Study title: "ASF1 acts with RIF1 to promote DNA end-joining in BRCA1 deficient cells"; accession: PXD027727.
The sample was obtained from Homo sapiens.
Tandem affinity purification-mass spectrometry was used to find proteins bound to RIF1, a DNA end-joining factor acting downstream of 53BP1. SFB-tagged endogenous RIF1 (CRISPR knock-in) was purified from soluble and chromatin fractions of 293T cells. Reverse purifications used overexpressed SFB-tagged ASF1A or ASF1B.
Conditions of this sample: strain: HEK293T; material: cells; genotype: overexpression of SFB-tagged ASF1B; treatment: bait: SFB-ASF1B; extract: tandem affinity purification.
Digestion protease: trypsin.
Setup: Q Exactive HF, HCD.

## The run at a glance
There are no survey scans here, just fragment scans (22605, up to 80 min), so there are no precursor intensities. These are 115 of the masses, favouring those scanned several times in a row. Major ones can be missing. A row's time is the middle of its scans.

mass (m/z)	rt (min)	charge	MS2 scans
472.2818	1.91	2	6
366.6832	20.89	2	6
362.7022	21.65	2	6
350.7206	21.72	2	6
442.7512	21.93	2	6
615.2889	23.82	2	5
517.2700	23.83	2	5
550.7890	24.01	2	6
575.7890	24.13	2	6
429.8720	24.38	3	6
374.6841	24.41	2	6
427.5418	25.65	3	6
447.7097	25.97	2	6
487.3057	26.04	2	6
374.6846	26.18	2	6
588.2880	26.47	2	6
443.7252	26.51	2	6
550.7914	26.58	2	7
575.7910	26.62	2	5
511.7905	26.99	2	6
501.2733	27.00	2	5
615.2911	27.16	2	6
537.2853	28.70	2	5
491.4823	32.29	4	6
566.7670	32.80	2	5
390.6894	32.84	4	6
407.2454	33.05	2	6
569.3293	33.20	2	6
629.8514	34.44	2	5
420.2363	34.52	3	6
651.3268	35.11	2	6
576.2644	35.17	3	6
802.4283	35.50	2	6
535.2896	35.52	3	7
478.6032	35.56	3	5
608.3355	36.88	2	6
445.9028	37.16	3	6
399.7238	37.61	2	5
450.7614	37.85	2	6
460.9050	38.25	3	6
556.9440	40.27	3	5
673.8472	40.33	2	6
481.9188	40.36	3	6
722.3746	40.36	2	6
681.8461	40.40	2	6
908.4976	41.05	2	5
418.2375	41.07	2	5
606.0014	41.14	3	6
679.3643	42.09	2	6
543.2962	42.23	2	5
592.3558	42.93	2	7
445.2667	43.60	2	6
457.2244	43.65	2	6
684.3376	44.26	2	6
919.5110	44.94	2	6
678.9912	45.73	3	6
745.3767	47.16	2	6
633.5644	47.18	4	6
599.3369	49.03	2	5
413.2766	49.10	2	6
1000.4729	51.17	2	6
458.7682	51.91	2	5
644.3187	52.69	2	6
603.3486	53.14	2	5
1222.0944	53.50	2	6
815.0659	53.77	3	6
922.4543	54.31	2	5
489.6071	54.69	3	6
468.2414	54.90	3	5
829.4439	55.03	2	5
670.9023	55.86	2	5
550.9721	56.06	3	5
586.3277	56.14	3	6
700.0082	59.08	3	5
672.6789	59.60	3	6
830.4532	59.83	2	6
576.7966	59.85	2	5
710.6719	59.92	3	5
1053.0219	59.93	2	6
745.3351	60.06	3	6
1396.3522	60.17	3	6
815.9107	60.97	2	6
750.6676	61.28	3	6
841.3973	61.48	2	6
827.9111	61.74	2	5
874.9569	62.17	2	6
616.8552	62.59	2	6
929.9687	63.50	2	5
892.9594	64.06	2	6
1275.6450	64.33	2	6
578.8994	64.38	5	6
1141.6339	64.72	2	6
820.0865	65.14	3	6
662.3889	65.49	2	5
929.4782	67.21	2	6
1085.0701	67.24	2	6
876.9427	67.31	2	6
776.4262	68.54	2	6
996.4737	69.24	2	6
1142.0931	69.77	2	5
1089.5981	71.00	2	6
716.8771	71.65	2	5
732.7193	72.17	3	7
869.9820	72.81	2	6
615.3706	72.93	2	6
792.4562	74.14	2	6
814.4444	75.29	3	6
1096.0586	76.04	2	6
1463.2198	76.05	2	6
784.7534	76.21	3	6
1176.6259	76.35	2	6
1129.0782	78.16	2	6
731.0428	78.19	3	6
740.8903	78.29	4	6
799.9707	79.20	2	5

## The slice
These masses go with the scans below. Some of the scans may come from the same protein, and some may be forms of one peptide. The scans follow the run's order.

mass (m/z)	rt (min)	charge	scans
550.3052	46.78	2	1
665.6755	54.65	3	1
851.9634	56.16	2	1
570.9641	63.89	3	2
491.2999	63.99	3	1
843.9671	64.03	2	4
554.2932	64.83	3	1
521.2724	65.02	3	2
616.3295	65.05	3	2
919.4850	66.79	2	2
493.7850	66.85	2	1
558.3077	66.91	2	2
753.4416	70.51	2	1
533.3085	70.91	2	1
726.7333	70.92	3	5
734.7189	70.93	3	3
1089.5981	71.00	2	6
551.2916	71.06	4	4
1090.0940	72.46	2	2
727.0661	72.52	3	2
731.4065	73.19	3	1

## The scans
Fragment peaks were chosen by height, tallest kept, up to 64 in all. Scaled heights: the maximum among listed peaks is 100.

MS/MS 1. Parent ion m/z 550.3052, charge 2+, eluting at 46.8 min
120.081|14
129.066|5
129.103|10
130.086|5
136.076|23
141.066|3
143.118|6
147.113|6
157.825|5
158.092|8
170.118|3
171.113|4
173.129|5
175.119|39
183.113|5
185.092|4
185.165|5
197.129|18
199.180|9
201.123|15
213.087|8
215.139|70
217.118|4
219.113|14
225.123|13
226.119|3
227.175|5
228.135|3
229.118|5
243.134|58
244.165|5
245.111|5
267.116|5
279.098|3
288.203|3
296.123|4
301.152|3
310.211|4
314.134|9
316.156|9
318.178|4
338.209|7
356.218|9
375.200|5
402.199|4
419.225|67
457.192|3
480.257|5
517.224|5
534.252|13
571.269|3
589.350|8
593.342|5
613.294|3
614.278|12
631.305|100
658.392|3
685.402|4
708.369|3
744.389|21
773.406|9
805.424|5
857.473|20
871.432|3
Identified fragments: 158.092 y1-17; 175.119 y1; 185.092 internal PD-28; 199.180 internal LL-28; 213.087 internal PD; 215.139 a2; 217.118 internal TE[Methyl]-28; 225.123 b2-18; 227.175 internal LL; 243.134 b2; 245.111 internal TE[Methyl]; 296.123 internal PDT-18; 301.152 y2-17; 314.134 internal PDT; 316.156 y5^2; 318.178 y2; 338.209 b3-18; 356.218 b3; 402.199 y3-17; 419.225 y3; 457.192 internal PDTE[Methyl]; 517.224 y4-17; 534.252 y4; 613.294 y5-18; 614.278 y5-17; 631.305 y5; 744.389 y6; 857.473 y7
Peptide: ELLLPDTE[Methyl]R [0.90]
Protein: Importin-4 (IPO4, Q8TEX9)

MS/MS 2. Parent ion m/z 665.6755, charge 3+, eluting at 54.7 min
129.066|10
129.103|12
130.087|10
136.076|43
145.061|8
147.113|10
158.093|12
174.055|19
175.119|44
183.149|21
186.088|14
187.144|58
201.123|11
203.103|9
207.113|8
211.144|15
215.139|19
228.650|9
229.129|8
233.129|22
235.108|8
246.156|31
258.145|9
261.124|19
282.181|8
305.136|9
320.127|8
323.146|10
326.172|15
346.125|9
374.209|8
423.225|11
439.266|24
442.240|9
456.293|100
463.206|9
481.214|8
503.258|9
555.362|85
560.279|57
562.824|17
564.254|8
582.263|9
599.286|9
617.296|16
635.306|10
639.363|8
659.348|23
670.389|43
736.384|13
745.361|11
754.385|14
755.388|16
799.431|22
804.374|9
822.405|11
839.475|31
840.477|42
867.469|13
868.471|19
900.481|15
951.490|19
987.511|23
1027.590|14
Identified fragments: 136.076 imm(Y); 158.093 y1-17; 175.119 y1; 183.149 internal PL-28; 187.144 a2; 201.123 internal LS; 203.103 internal TT; 211.144 internal PL; 215.139 b2; 228.650 y4^2; 229.129 y2-17; 233.129 internal PY-28; 246.156 y2; 261.124 internal PY; 282.181 internal PLA; 320.127 internal TM[Oxidation]A; 346.125 internal TED; 374.209 internal PYL; 439.266 y4-17; 456.293 y4; 555.362 y5; 617.296 b6-18; 635.306 b6; 670.389 y6; 799.431 y7; 900.481 y8; 987.511 y9
Peptide: TLTTM[Oxidation]APYLSTEDVPLAR [0.99]
Protein: Importin-4 (IPO4, Q8TEX9)

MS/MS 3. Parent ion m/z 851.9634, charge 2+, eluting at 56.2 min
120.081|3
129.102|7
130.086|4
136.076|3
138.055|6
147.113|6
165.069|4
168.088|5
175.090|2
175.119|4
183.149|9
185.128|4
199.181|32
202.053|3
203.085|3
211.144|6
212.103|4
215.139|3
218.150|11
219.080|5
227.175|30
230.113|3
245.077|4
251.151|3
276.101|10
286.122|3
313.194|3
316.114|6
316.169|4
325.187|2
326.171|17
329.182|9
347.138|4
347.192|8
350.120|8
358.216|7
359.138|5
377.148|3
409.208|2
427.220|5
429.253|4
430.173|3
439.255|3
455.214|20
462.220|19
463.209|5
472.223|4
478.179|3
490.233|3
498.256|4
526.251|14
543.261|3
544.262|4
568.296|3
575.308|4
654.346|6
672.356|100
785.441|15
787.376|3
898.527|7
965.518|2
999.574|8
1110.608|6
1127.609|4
Identified fragments: 129.102 y1-18; 130.086 y1-17; 147.113 y1; 175.090 internal MA-28; 183.149 internal IP-28; 199.181 a2; 203.085 internal MA; 211.144 internal IP; 212.103 internal QT-18; 215.139 internal TL; 218.150 y2; 219.080 internal AM[Oxidation]; 227.175 b2; 230.113 internal QT; 245.077 internal DE; 276.101 internal M[Oxidation]Q; 316.114 internal DEA; 316.169 internal IMA; 326.171 internal PID; 329.182 y3-18; 347.138 internal AM[Oxidation]Q; 347.192 y3; 350.120 internal MAM[Oxidation]; 358.216 b3; 359.138 internal M[Oxidation]QT-18; 377.148 internal M[Oxidation]QT; 429.253 b4; 439.255 internal IPID; 455.214 internal PIDE; 462.220 y4; 478.179 internal MAM[Oxidation]Q; 490.233 internal M[Oxidation]QTL; 526.251 internal PIDEA; 575.308 y5; 654.346 y6-18; 672.356 y6; 785.441 y7; 898.527 y8; 999.574 y9; 1110.608 b10-18
Peptide: LIMAM[Oxidation]QTLIPIDEAK [0.99]
Protein: Importin-4 (IPO4, Q8TEX9)

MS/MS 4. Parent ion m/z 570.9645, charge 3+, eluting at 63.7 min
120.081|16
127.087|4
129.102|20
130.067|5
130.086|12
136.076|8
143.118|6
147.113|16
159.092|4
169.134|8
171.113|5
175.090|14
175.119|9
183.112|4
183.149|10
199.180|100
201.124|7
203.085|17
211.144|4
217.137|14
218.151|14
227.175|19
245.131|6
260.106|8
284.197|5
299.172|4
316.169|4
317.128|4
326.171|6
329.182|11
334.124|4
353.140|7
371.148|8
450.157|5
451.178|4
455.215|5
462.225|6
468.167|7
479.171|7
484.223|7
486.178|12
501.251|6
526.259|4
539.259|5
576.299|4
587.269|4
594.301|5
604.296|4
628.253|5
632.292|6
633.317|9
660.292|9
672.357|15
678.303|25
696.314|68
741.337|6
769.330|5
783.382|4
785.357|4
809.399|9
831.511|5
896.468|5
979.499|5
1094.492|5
Compared with scan 3, this peptide measures about 7.96 Da heavier. The peaks in common include scan 3's b2, y1 and y2.
Identified fragments: 129.102 y1-18; 130.086 y1-17; 147.113 y1; 175.090 internal MA-28; 183.149 internal IP-28; 199.180 a2; 201.124 y2-17; 203.085 internal MA; 211.144 internal IP; 217.137 internal IM-28; 218.151 y2; 227.175 b2; 245.131 internal IM; 260.106 internal MQ; 316.169 internal IMA; 326.171 internal PID; 334.124 internal MAM; 353.140 y3-18; 371.148 y3; 468.167 y4-18; 479.171 internal PIDE[Cation:Al]; 486.178 y4; 576.299 y10^2; 678.303 y6-18; 696.314 y6; 809.399 y7
Peptide: LIMAMQTLIPIDEAK and an aluminium ion in place of three protons (+23.958 Da), position not fixed by the fragments [0.90]
Protein: Importin-4 (IPO4, Q8TEX9)

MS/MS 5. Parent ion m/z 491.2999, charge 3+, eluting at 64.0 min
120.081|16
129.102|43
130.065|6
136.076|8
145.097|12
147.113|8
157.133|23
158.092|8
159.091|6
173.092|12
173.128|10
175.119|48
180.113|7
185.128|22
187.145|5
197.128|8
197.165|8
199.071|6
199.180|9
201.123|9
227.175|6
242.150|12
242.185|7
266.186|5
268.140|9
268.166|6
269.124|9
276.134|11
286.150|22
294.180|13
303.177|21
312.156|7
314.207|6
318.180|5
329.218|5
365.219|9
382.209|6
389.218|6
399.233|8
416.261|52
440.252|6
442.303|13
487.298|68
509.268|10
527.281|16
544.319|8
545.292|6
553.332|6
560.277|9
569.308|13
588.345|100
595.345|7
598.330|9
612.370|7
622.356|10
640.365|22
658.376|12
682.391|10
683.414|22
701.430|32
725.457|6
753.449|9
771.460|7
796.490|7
Identified fragments: 145.097 internal TA-28; 157.133 internal AL-28; 158.092 y1-17; 173.092 internal TA; 173.128 internal SL-28; 175.119 y1; 185.128 internal AL; 199.071 b2-18; 199.180 internal LI-28; 201.123 internal SL; 227.175 internal LI; 242.150 internal LQ; 242.185 internal LK; 286.150 y2-17; 303.177 y2; 312.156 b3-18; 314.207 internal SLI; 329.218 internal SLK; 399.233 y3-17; 416.261 y3; 440.252 b4-18; 442.303 internal LKSL; 487.298 y4; 527.281 b5-18; 545.292 b5; 588.345 y5; 640.365 b6-18; 658.376 b6; 683.414 y6-18; 701.430 y6; 753.449 b7-18; 771.460 b7
Peptide: ESLKSLILTALQR [0.99]
Protein: Importin-4 (IPO4, Q8TEX9)

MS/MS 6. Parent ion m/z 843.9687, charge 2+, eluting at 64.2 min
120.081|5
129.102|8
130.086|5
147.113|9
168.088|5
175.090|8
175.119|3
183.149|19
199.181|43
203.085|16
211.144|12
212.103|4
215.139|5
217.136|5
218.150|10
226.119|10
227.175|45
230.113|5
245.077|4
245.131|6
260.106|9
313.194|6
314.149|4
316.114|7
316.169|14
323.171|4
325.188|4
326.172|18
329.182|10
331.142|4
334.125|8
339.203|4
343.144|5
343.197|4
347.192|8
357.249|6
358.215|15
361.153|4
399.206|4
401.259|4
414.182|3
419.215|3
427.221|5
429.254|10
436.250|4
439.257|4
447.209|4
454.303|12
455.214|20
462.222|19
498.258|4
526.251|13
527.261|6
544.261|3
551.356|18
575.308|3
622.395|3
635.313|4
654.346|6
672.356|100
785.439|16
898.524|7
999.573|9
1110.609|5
Against scan 3, the neutral mass is about 15.99 Da lighter. Shared peaks include that scan's y2, y3, y4, y5, y6, y7, y8 and y9.
Identified fragments: 129.102 y1-18; 130.086 y1-17; 147.113 y1; 175.090 internal MA-28; 183.149 internal IP-28; 199.181 a2; 203.085 internal MA; 211.144 internal IP; 212.103 internal QT-18; 215.139 internal TL; 217.136 internal IM-28; 218.150 y2; 227.175 b2; 230.113 internal QT; 245.077 internal DE; 245.131 internal IM; 260.106 internal MQ; 316.114 internal DEA; 316.169 internal IMA; 325.188 internal QTL-18; 326.172 internal PID; 329.182 y3-18; 331.142 internal AMQ; 334.125 internal MAM; 343.144 internal MQT-18; 343.197 internal QTL; 347.192 y3; 358.215 b3; 361.153 internal MQT; 401.259 a4; 429.254 b4; 439.257 internal IPID; 447.209 internal IMAM; 455.214 internal PIDE; 462.222 y4; 526.251 internal PIDEA; 575.308 y5; 654.346 y6-18; 672.356 y6; 785.439 y7; 898.524 y8; 999.573 y9; 1110.609 y10-17
Peptide: LIMAMQTLIPIDEAK [0.99]
Protein: Importin-4 (IPO4, Q8TEX9)

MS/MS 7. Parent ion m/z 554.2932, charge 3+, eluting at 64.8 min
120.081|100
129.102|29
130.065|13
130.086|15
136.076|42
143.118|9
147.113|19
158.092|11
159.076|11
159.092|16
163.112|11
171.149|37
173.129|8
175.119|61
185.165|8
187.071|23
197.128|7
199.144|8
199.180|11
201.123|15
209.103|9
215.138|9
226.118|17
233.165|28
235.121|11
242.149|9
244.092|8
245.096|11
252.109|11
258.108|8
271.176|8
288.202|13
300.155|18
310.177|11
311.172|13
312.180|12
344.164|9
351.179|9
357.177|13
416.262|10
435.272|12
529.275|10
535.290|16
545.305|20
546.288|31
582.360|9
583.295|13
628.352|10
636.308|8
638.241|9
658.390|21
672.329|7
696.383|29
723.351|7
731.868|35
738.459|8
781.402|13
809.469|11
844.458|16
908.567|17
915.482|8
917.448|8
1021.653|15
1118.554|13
Identified fragments: 120.081 imm(F); 158.092 y1-17; 171.149 a2; 175.119 y1; 199.144 b2; 312.180 y2; 546.288 y4; 723.351 y12-17^2; 731.868 y12^2; 781.402 y13^2; 1118.554 y9
Peptide: VVTSRPEAFQPHHR [0.80]
Protein: Importin-4 (IPO4, Q8TEX9), if the peptide is right

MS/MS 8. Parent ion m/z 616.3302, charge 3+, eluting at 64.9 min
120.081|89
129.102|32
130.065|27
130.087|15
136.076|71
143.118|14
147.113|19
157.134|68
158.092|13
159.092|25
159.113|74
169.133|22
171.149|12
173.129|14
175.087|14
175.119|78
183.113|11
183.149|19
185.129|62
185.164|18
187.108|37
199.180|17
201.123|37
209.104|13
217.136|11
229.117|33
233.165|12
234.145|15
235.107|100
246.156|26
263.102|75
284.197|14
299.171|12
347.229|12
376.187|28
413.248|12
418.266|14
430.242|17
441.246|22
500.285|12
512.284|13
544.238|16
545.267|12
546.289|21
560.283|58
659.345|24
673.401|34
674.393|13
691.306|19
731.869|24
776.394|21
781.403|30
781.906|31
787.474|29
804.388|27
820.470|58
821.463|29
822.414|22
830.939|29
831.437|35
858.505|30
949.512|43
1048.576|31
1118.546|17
Identified fragments: 120.081 imm(F); 158.092 y1-17; 159.113 a2; 175.119 y1; 187.108 b2; 546.289 y4; 731.869 y12^2; 781.403 y13^2; 781.906 y13^2 iso1; 804.388 y6-17; 830.939 y14^2; 831.437 y14^2 iso1; 1118.546 y9
Peptide: SVVVTSRPEAFQPHHR [0.85]
Protein: Importin-4 (IPO4, Q8TEX9)

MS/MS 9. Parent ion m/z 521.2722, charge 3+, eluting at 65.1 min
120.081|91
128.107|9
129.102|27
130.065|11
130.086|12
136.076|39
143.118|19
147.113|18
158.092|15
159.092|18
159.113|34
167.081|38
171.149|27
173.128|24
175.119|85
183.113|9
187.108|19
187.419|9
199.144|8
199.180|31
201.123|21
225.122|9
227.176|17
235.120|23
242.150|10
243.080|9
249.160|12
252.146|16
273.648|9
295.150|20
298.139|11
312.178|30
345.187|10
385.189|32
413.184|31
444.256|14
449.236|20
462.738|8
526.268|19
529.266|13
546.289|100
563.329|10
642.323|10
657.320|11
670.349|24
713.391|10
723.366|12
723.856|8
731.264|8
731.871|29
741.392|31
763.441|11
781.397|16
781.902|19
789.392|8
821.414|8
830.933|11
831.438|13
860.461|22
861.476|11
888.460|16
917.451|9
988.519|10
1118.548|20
Against scan 8, this peptide measures about 285.17 Da lighter. Recurring here: that scan's y1, y4, y9 and y12^2.
Identified fragments: 120.081 imm(F); 158.092 y1-17; 173.128 a2; 175.119 y1; 183.113 b2-18; 201.123 b2; 225.122 y3^2; 235.120 internal PH; 273.648 y4^2; 295.150 y2-17; 298.139 internal PEA; 312.178 y2; 345.187 internal TSR; 444.256 b4; 449.236 y3; 529.266 y4-17; 546.289 y4; 657.320 y5-17; 670.349 b6; 713.391 a7; 731.871 y12^2; 741.392 b7; 781.397 prec^2; 781.902 prec^2 iso1; 821.414 y6; 860.461 a8; 888.460 b8; 1118.548 y9
Peptide: VTSRPEAFQPHHR [0.99]
Protein: Importin-4 (IPO4, Q8TEX9)

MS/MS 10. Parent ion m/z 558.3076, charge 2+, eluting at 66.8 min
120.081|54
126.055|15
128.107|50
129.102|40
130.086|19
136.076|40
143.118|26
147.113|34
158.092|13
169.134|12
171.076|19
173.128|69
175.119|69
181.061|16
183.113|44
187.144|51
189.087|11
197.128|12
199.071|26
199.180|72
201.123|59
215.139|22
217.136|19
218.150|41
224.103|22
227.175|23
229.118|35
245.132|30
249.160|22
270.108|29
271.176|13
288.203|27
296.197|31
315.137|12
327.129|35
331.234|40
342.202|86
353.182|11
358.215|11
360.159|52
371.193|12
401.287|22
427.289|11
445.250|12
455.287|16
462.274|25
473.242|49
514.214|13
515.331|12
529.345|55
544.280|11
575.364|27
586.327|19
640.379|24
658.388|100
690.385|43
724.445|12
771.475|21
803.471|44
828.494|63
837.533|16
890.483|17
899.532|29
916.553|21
Identified fragments: 158.092 y1-17; 175.119 y1; 189.087 a2; 199.071 b2-18; 270.108 b3-18; 271.176 y2-17; 288.203 y2; 327.129 b4-18; 353.182 internal LEQ-18; 371.193 internal LEQ; 401.287 y3; 529.345 y4; 640.379 y5-18; 658.388 y5; 771.475 y6; 828.494 y7; 899.532 y8
Peptide: ESAGLEQLLR [0.99]
Protein: Importin-4 (IPO4, Q8TEX9)

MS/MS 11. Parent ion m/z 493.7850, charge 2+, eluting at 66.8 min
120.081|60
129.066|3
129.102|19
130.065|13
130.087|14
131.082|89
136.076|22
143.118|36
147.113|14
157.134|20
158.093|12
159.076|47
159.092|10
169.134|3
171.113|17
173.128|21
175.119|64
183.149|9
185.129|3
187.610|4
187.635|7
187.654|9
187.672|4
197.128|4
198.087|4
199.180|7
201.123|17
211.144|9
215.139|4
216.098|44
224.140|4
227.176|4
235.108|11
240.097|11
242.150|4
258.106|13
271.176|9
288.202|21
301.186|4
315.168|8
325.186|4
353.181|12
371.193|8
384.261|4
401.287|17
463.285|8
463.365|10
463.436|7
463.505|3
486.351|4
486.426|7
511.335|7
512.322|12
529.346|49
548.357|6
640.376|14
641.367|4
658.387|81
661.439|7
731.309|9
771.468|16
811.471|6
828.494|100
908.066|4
Relative to scan 10, the neutral mass is about 129.05 Da lighter. Shared peaks include that scan's y1, y2, y3, y4, y5, y6 and y7.
Identified fragments: 129.066 internal AG; 131.082 a2; 143.118 internal GL-28; 158.093 y1-17; 159.076 b2; 171.113 internal GL; 175.119 y1; 198.087 b3-18; 199.180 internal LL-28; 216.098 b3; 227.176 internal LL; 240.097 internal EQ-18; 242.150 internal QL; 258.106 internal EQ; 271.176 y2-17; 288.202 y2; 353.181 internal LEQ-18; 371.193 internal LEQ; 384.261 y3-17; 401.287 y3; 511.335 y4-18; 512.322 y4-17; 529.346 y4; 640.376 y5-18; 641.367 y5-17; 658.387 y5; 771.468 y6; 811.471 y7-17; 828.494 y7
Peptide: SAGLEQLLR [0.99]
Protein: Importin-4 (IPO4, Q8TEX9)

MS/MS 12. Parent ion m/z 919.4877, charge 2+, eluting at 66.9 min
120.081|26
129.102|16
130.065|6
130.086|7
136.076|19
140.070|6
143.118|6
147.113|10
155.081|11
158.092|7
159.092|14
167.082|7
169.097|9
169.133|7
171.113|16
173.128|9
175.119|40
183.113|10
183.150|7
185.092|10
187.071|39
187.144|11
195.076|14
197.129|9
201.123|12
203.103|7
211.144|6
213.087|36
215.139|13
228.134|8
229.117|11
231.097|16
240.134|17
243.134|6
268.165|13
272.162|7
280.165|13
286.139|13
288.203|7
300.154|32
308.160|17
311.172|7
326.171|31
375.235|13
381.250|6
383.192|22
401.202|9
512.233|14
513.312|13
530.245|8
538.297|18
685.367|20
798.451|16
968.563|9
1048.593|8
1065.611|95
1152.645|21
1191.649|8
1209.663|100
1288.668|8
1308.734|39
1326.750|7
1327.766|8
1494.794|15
Identified fragments: 120.081 imm(F); 136.076 imm(Y); 143.118 internal LG-28; 155.081 internal PG; 158.092 y1-17; 167.082 internal SP-18; 171.113 internal LG; 173.128 internal SL-28; 175.119 y1; 183.113 internal SL-18; 185.092 internal SP; 187.071 internal GE; 187.144 internal TL-28; 197.129 internal TL-18; 201.123 internal SL; 203.103 a2; 213.087 b2-18; 215.139 internal TL; 229.117 internal EV; 231.097 b2; 268.165 internal PGL; 272.162 internal TLG; 286.139 internal GEV; 288.203 y2; 300.154 internal LGE; 326.171 b3-18; 375.235 y3; 381.250 internal PGLL; 383.192 b4-18; 401.202 b4; 512.233 b5-18; 530.245 b5; 538.297 y4; 685.367 y5; 798.451 y6; 968.563 y8; 1065.611 y9; 1152.645 y10; 1191.649 y11-18; 1209.663 y11; 1308.734 y12; 1494.794 y14
Peptide: ETLGEVGSPGLLFYSLR [0.99]
Protein: Importin-4 (IPO4, Q8TEX9)

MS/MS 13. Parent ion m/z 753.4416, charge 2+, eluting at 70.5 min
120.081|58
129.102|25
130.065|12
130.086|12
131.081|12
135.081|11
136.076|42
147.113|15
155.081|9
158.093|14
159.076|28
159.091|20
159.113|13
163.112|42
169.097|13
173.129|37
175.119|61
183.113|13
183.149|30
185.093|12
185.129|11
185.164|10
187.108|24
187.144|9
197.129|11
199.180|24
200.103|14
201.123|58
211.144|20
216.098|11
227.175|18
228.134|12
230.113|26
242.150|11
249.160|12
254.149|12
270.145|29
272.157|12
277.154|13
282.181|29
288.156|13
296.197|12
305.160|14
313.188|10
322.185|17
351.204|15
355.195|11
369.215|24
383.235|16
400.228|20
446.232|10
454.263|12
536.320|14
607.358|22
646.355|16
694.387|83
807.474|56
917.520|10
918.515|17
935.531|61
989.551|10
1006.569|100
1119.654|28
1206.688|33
Identified fragments: 120.081 imm(F); 131.081 internal SA-28; 158.093 y1-17; 159.076 internal SA; 159.113 a2; 169.097 b2-18; 173.129 internal SL-28; 175.119 y1; 183.113 internal SL-18; 185.129 internal LA; 187.108 b2; 200.103 internal AQ; 201.123 internal SL; 242.150 internal QL; 270.145 internal SLS-18; 282.181 b3-18; 288.156 internal SLS; 305.160 y2-17; 313.188 internal LAQ; 322.185 y2; 369.215 b4-18; 536.320 y4; 607.358 y5; 694.387 y6; 807.474 y7; 917.520 y8-18; 918.515 y8-17; 935.531 y8; 989.551 y9-17; 1006.569 y9; 1119.654 y10; 1206.688 y11
Peptide: VSLSLAQLSATIFR [0.99]
Protein: Importin-4 (IPO4, Q8TEX9)

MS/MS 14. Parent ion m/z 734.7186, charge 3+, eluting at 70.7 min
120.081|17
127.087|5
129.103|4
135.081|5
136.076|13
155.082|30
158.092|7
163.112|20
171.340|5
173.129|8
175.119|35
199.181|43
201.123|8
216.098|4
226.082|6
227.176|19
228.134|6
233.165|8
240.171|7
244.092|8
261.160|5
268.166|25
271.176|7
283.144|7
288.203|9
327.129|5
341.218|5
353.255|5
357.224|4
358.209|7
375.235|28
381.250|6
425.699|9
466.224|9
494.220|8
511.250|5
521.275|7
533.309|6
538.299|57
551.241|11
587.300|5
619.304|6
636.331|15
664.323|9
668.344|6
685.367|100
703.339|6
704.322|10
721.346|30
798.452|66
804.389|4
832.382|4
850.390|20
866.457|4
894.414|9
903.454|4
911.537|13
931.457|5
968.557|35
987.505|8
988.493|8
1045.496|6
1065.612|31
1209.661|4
Compared with scan 12, the neutral mass is about 364.17 Da heavier. The peaks in common include that scan's y2, y3, y4, y5, y6, y8, y9 and y11. Moved by the same mass: that scan's b5 to 894.414 (b8 here).
Identified fragments: 120.081 imm(F); 127.087 internal PG-28; 136.076 imm(Y); 155.082 internal PG; 158.092 y1-17; 173.129 internal SL-28; 175.119 y1; 199.181 a2; 201.123 internal SL; 227.176 b2; 228.134 internal LN; 233.165 internal LF-28; 261.160 internal LF; 268.166 internal PGL; 271.176 y2-17; 288.203 y2; 341.218 b3; 357.224 y3-18; 358.209 y3-17; 375.235 y3; 381.250 internal PGLL; 466.224 a4; 494.220 b4; 521.275 y4-17; 533.309 y9^2; 538.299 y4; 668.344 y5-17; 685.367 y5; 798.452 y6; 894.414 b8; 911.537 y7; 968.557 y8; 988.493 y18^2; 1065.612 y9; 1209.661 y11
Peptide: LLNETLGEVGSPGLLFYSLR with an aluminium ion in place of three protons (+23.958 Da); the site is not settled [0.90]
Protein: Importin-4 (IPO4, Q8TEX9)

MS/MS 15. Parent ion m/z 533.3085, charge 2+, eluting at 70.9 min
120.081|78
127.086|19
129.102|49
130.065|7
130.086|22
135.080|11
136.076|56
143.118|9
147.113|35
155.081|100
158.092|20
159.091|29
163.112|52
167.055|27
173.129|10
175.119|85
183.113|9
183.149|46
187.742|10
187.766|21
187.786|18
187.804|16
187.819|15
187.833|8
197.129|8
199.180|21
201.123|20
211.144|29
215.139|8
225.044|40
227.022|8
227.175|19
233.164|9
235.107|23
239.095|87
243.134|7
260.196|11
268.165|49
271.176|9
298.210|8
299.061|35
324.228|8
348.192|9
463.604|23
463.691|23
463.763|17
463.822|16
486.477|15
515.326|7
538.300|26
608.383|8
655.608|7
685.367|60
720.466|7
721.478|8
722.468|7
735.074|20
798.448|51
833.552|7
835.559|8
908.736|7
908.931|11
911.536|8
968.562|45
Compared with scan 12, the neutral mass is about 772.36 Da lighter. Recurring here: scan 12's y1, y4, y5, y6 and y8.
Identified fragments: 120.081 imm(F); 127.086 a2; 136.076 imm(Y); 155.081 b2; 158.092 y1-17; 175.119 y1; 268.165 b3; 271.176 y2-17; 538.300 y4; 685.367 y5; 798.448 y6; 911.536 y7; 968.562 y8
Peptide: PGLLFYSLR [0.99]
Protein: Importin-4 (IPO4, Q8TEX9)

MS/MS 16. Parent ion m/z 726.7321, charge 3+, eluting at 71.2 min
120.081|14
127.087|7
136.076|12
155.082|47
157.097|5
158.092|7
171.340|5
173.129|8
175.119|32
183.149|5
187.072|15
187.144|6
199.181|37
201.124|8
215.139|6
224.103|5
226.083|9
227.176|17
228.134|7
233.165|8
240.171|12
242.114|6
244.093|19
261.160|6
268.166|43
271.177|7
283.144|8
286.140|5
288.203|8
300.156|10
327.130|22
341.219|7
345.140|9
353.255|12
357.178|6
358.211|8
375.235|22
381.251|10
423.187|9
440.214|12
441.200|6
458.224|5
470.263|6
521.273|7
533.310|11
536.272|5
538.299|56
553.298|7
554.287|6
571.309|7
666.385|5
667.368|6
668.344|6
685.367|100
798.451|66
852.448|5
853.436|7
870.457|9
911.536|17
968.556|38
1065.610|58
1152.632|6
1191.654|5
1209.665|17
Compared with scan 14, the neutral mass is about 23.96 Da lighter. The peaks in common include that scan's y4, y5, y6, y7, y8, y9, y9^2 and y11. Shifted by that mass: that scan's b4 to 470.263, b8 to 870.457.
Identified fragments: 120.081 imm(F); 127.087 internal PG-28; 136.076 imm(Y); 155.082 internal PG; 157.097 internal VG; 158.092 y1-17; 173.129 internal SL-28; 175.119 y1; 187.072 internal GE; 187.144 internal TL-28; 199.181 a2; 201.124 internal SL; 215.139 internal TL; 224.103 internal GSP-18; 226.083 internal NE-18; 227.176 b2; 228.134 internal LN; 233.165 internal LF-28; 242.114 internal GSP; 244.093 internal NE; 261.160 internal LF; 268.166 internal PGL; 271.177 y2-17; 286.140 internal GEV; 288.203 y2; 300.156 internal LGE; 327.130 internal NET-18; 341.219 b3; 345.140 internal NET; 357.178 internal LNE; 358.211 y3-17; 375.235 y3; 381.251 internal PGLL; 458.224 internal LNET; 470.263 b4; 521.273 y4-17; 533.310 y9^2; 538.299 y4; 553.298 b5-18; 554.287 b5-17; 571.309 b5; 666.385 b6-18; 667.368 b6-17; 668.344 y5-17; 685.367 y5; 798.451 y6; 852.448 b8-18; 853.436 b8-17; 870.457 b8; 911.536 y7; 968.556 y8; 1065.610 y9; 1152.632 y10; 1191.654 y11-18; 1209.665 y11
Peptide: LLNETLGEVGSPGLLFYSLR [0.99]
Protein: Importin-4 (IPO4, Q8TEX9)

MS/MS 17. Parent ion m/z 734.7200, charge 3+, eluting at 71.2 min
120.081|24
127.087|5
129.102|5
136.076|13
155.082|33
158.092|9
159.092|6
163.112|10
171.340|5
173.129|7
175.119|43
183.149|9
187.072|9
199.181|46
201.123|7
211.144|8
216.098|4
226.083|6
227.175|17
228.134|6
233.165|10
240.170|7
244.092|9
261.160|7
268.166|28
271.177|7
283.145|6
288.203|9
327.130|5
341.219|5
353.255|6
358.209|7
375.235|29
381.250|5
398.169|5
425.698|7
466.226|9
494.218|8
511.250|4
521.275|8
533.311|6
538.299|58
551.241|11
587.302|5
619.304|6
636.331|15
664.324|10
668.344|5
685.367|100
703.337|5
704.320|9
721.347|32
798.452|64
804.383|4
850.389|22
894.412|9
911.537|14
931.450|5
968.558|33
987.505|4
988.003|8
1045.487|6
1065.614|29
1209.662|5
Same precursor as scan 14. Recurring here: that scan's y4, y5, y6, y7, y8, y9, y9^2 and y11.
Identified fragments: 120.081 imm(F); 127.087 internal PG-28; 136.076 imm(Y); 155.082 internal PG; 158.092 y1-17; 173.129 internal SL-28; 175.119 y1; 187.072 internal GE; 199.181 a2; 201.123 internal SL; 227.175 b2; 228.134 internal LN; 233.165 internal LF-28; 261.160 internal LF; 268.166 internal PGL; 271.177 y2-17; 288.203 y2; 341.219 b3; 358.209 y3-17; 375.235 y3; 381.250 internal PGLL; 398.169 internal FYS; 466.226 a4; 494.218 b4; 521.275 y4-17; 533.311 y9^2; 538.299 y4; 668.344 y5-17; 685.367 y5; 798.452 y6; 894.412 b8; 911.537 y7; 968.558 y8; 1065.614 y9; 1209.662 y11
Peptide: LLNETLGEVGSPGLLFYSLR and an aluminium ion in place of three protons (+23.958 Da), position not fixed by the fragments [0.90]
Protein: Importin-4 (IPO4, Q8TEX9)

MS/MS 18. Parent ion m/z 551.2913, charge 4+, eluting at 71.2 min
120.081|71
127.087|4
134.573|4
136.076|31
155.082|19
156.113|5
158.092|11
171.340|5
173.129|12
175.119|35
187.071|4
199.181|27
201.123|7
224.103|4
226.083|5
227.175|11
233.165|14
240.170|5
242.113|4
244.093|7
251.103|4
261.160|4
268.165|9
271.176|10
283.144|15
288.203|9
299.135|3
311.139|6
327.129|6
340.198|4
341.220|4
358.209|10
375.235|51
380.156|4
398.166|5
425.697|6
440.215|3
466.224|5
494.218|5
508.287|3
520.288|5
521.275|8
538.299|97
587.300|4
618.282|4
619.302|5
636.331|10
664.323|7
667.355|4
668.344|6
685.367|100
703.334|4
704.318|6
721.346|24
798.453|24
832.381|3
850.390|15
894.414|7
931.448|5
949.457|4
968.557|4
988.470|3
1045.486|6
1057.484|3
The same neutral mass as scan 17, in a different charge state and at about the same time. Recurring here: that scan's b8, y1, y2, y3, y4, y5, y6 and y8.
Identified fragments: 120.081 imm(F); 127.087 internal PG-28; 136.076 imm(Y); 155.082 internal PG; 158.092 y1-17; 173.129 internal SL-28; 175.119 y1; 187.071 internal GE; 199.181 a2; 201.123 internal SL; 224.103 internal GSP-18; 227.175 b2; 233.165 internal LF-28; 242.113 internal GSP; 251.103 internal YS; 261.160 internal LF; 268.165 internal PGL; 271.176 y2-17; 283.144 internal FY-28; 288.203 y2; 299.135 internal GSPG; 311.139 internal FY; 341.220 b3; 358.209 y3-17; 375.235 y3; 466.224 a4; 494.218 b4; 520.288 y4-18; 521.275 y4-17; 538.299 y4; 667.355 y5-18; 668.344 y5-17; 685.367 y5; 798.453 y6; 894.414 b8; 968.557 y8
Peptide: LLNETLGEVGSPGLLFYSLR, carrying an aluminium ion in place of three protons (+23.958 Da) at an undetermined site [0.90]
Protein: Importin-4 (IPO4, Q8TEX9)

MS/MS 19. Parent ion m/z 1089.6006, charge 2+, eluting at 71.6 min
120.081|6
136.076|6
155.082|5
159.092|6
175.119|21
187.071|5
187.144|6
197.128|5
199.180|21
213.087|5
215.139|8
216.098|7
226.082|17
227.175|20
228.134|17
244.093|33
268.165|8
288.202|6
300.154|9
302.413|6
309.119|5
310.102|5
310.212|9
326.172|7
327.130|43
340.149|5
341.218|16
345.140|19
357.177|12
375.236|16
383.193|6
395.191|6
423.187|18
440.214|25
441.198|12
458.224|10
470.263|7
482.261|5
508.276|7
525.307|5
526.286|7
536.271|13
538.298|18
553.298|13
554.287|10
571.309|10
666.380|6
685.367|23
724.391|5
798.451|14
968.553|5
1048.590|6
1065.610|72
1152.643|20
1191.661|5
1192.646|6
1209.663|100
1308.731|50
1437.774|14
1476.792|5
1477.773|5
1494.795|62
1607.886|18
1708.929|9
The same neutral mass as scan 16, in a different charge state and at about the same time. Shared peaks include that scan's y3, y4, y5, y6, y8, y9, y10 and y11.
Identified fragments: 120.081 imm(F); 136.076 imm(Y); 155.082 internal PG; 175.119 y1; 187.071 internal GE; 187.144 internal TL-28; 197.128 internal TL-18; 199.180 a2; 215.139 internal TL; 216.098 internal NE-28; 226.082 internal NE-18; 227.175 b2; 228.134 internal LN; 244.093 internal NE; 268.165 internal PGL; 288.202 y2; 300.154 internal LGE; 327.130 internal NET-18; 341.218 b3; 345.140 internal NET; 357.177 internal LNE; 375.236 y3; 458.224 internal LNET; 470.263 b4; 538.298 y4; 553.298 b5-18; 554.287 b5-17; 571.309 b5; 666.380 b6-18; 685.367 y5; 724.391 b7-17; 798.451 y6; 968.553 y8; 1048.590 y9-17; 1065.610 y9; 1152.643 y10; 1191.661 y11-18; 1192.646 y11-17; 1209.663 y11; 1308.731 y12; 1437.774 y13; 1476.792 b15-17; 1477.773 y14-17; 1494.795 y14; 1607.886 y15; 1708.929 y16
Peptide: LLNETLGEVGSPGLLFYSLR [0.99]
Protein: Importin-4 (IPO4, Q8TEX9)

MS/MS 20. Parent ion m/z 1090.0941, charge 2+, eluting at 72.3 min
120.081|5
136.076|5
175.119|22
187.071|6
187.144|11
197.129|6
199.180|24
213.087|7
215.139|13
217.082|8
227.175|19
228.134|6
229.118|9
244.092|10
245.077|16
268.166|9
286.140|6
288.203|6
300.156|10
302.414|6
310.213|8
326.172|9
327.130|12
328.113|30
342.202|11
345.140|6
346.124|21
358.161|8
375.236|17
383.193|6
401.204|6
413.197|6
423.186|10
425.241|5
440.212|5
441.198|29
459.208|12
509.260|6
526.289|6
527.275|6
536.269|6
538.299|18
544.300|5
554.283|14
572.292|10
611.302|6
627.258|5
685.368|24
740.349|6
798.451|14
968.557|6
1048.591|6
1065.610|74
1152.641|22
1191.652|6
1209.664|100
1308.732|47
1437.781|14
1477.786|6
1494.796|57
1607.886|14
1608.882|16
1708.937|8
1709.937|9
Against scan 19, this peptide measures about 0.99 Da heavier. The peaks in common include scan 19's y8, y9, y10, y11, y12, y13, y15 and y16. Moved by the same mass: scan 19's b3 to 342.202, b5 to 572.292.
Identified fragments: 120.081 imm(F); 136.076 imm(Y); 175.119 y1; 187.071 internal GE; 187.144 internal TL-28; 197.129 internal TL-18; 199.180 a2; 215.139 internal TL; 217.082 internal N[Deamidated]E-28; 227.175 b2; 229.118 internal LN[Deamidated]; 245.077 internal N[Deamidated]E; 268.166 internal PGL; 286.140 internal GEV; 288.203 y2; 300.156 internal LGE; 328.113 internal N[Deamidated]ET-18; 342.202 b3; 346.124 internal N[Deamidated]ET; 358.161 internal LN[Deamidated]E; 375.236 y3; 401.204 internal ETLG; 459.208 internal LN[Deamidated]ET; 538.299 y4; 544.300 a5; 554.283 b5-18; 572.292 b5; 798.451 y6; 968.557 y8; 1048.591 y9-17; 1065.610 y9; 1152.641 y10; 1191.652 y11-18; 1209.664 y11; 1308.732 y12; 1437.781 y13; 1477.786 b15-17; 1494.796 b15; 1607.886 y15; 1608.882 y15 iso1; 1708.937 y16; 1709.937 y16 iso1
Peptide: LLN[Deamidated]ETLGEVGSPGLLFYSLR [0.99]
Protein: Importin-4 (IPO4, Q8TEX9)

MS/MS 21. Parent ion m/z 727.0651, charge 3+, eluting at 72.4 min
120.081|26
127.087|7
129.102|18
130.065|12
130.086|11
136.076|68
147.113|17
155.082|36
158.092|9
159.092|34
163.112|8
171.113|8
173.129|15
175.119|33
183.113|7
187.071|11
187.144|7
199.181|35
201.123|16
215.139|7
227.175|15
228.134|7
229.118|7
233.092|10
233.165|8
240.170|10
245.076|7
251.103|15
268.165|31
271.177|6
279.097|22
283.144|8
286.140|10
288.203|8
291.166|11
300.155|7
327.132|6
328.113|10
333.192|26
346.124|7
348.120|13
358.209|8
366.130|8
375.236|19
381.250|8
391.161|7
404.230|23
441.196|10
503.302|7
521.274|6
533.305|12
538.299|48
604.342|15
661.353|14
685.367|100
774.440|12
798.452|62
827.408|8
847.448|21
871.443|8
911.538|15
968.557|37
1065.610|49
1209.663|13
Same neutral mass as scan 20, in a different charge state and at about the same time. The peaks in common include that scan's y1, y2, y3, y4, y6, y8, y9 and y11.
Identified fragments: 120.081 imm(F); 127.087 internal PG-28; 136.076 imm(Y); 155.082 internal PG; 158.092 y1-17; 171.113 internal LG; 173.129 internal SL-28; 175.119 y1; 183.113 internal SL-18; 187.071 internal GE; 187.144 internal TL-28; 199.181 a2; 201.123 internal SL; 215.139 internal TL; 227.175 b2; 229.118 internal LN[Deamidated]; 233.092 internal YS-18; 245.076 internal N[Deamidated]E; 251.103 internal YS; 268.165 internal PGL; 271.177 y2-17; 286.140 internal GEV; 288.203 y2; 300.155 internal LGE; 328.113 internal N[Deamidated]ET-18; 346.124 internal N[Deamidated]ET; 358.209 y3-17; 375.236 y3; 381.250 internal PGLL; 521.274 y4-17; 533.305 y9^2; 538.299 y4; 798.452 y6; 871.443 b8; 911.538 y7; 968.557 y8; 1065.610 y9; 1209.663 y11
Peptide: LLN[Deamidated]ETLGEVGSPGLLFYSLR [0.70]; or LLNETLGEVGSPGLLFYSLR via the M+1 peak [0.20]
Protein: Importin-4 (IPO4, Q8TEX9)

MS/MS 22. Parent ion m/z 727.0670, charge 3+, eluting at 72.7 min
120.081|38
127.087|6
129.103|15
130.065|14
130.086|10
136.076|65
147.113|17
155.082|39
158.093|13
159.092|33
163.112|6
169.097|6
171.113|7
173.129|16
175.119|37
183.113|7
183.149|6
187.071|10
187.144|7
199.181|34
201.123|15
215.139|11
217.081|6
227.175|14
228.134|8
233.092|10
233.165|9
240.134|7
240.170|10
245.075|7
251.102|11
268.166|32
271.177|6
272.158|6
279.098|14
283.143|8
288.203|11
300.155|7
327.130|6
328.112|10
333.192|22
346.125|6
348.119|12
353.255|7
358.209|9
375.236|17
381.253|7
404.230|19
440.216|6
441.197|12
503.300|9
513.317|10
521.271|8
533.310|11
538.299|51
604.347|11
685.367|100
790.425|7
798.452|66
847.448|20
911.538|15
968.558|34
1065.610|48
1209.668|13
Identified fragments: 120.081 imm(F); 127.087 internal PG-28; 136.076 imm(Y); 155.082 internal PG; 158.093 y1-17; 171.113 internal LG; 173.129 internal SL-28; 175.119 y1; 183.113 internal SL-18; 187.071 internal GE; 187.144 internal TL-28; 199.181 a2; 201.123 internal SL; 215.139 internal TL; 227.175 b2; 228.134 internal LN; 233.092 internal YS-18; 251.102 internal YS; 268.166 internal PGL; 271.177 y2-17; 272.158 internal TLG; 288.203 y2; 300.155 internal LGE; 358.209 y3-17; 375.236 y3; 381.253 internal PGLL; 521.271 y4-17; 533.310 y9^2; 538.299 y4; 685.367 y5; 798.452 y6; 911.538 y7; 968.558 y8; 1065.610 y9; 1209.668 y11
Peptide: LLNETLGEVGSPGLLFYSLR via the M+1 peak [0.85]
Protein: Importin-4 (IPO4, Q8TEX9)

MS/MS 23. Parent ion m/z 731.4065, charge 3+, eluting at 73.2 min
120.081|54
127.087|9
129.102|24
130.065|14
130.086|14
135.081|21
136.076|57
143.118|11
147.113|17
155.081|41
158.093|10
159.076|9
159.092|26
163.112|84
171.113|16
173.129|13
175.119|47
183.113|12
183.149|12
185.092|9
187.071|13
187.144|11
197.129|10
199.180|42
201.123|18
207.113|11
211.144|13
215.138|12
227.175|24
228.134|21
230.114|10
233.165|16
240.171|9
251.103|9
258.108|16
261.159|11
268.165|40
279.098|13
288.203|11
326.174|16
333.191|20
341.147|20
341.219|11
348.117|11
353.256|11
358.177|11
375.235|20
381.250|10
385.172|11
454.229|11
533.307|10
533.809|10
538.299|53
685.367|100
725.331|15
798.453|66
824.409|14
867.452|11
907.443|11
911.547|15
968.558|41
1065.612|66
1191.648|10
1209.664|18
Identified fragments: 120.081 imm(F); 127.087 internal PG-28; 136.076 imm(Y); 143.118 internal LG-28; 155.081 internal PG; 158.093 y1-17; 171.113 internal LG; 173.129 internal SL-28; 175.119 y1; 183.113 internal SL-18; 185.092 internal SP; 187.144 internal TL-28; 197.129 internal TL-18; 199.180 a2; 201.123 internal SL; 215.138 internal TL; 227.175 b2; 228.134 internal LN; 233.165 internal LF-28; 251.103 internal YS; 261.159 internal LF; 268.165 internal PGL; 288.203 y2; 341.219 b3; 375.235 y3; 381.250 internal PGLL; 533.307 y9^2; 533.809 y9^2 iso1; 538.299 y4; 685.367 y5; 798.453 y6; 867.452 b8-17; 968.558 y8; 1065.612 y9; 1191.648 y11-18; 1209.664 y11
Peptide: LLNETLGE[Methyl]VGSPGLLFYSLR [0.45]; or LLNE[Methyl]TLGEVGSPGLLFYSLR [0.45]
Protein: Importin-4 (IPO4, Q8TEX9)

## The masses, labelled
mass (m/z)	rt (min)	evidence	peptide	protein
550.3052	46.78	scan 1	ELLLPDTE[Methyl]R	IPO4
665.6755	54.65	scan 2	TLTTM[Oxidation]APYLSTEDVPLAR	IPO4
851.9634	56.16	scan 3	LIMAM[Oxidation]QTLIPIDEAK	IPO4
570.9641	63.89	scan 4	LIMAMQTLIPIDEAK plus an aluminium ion in place of three protons (+23.958 Da), site not determined	IPO4
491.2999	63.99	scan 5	ESLKSLILTALQR	IPO4
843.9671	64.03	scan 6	LIMAMQTLIPIDEAK	IPO4
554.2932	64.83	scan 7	VVTSRPEAFQPHHR (uncertain)	IPO4, if the peptide is right
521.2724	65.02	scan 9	VTSRPEAFQPHHR	IPO4
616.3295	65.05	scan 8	SVVVTSRPEAFQPHHR	IPO4
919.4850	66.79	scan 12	ETLGEVGSPGLLFYSLR	IPO4
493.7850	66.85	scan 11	SAGLEQLLR	IPO4
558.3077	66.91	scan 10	ESAGLEQLLR	IPO4
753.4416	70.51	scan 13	VSLSLAQLSATIFR	IPO4
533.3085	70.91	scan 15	PGLLFYSLR	IPO4
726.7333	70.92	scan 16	LLNETLGEVGSPGLLFYSLR	IPO4
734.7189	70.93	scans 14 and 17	LLNETLGEVGSPGLLFYSLR plus an aluminium ion in place of three protons (+23.958 Da), site not determined	IPO4
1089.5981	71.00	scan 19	LLNETLGEVGSPGLLFYSLR	IPO4
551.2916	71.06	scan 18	LLNETLGEVGSPGLLFYSLR with an aluminium ion in place of three protons (+23.958 Da); the site is not settled	IPO4
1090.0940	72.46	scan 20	LLN[Deamidated]ETLGEVGSPGLLFYSLR	IPO4
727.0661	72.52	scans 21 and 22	LLNETLGEVGSPGLLFYSLR via the M+1 peak	IPO4
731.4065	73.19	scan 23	LLNETLGE[Methyl]VGSPGLLFYSLR (site uncertain)	IPO4

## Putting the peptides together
- Scans 1, 2, 3, 4, 5, 6, 8, 9, 10, 11, 12, 13, 14, 15, 16, 17, 18, 19, 20, 21, 22 and 23: 12 peptides of Importin-4 (IPO4, Q8TEX9). These scans cover residues 2-20, 78-90, 96-109, 143-158, 163-200 and 206-220 of its 1081 residues. Scan 7 may belong here too.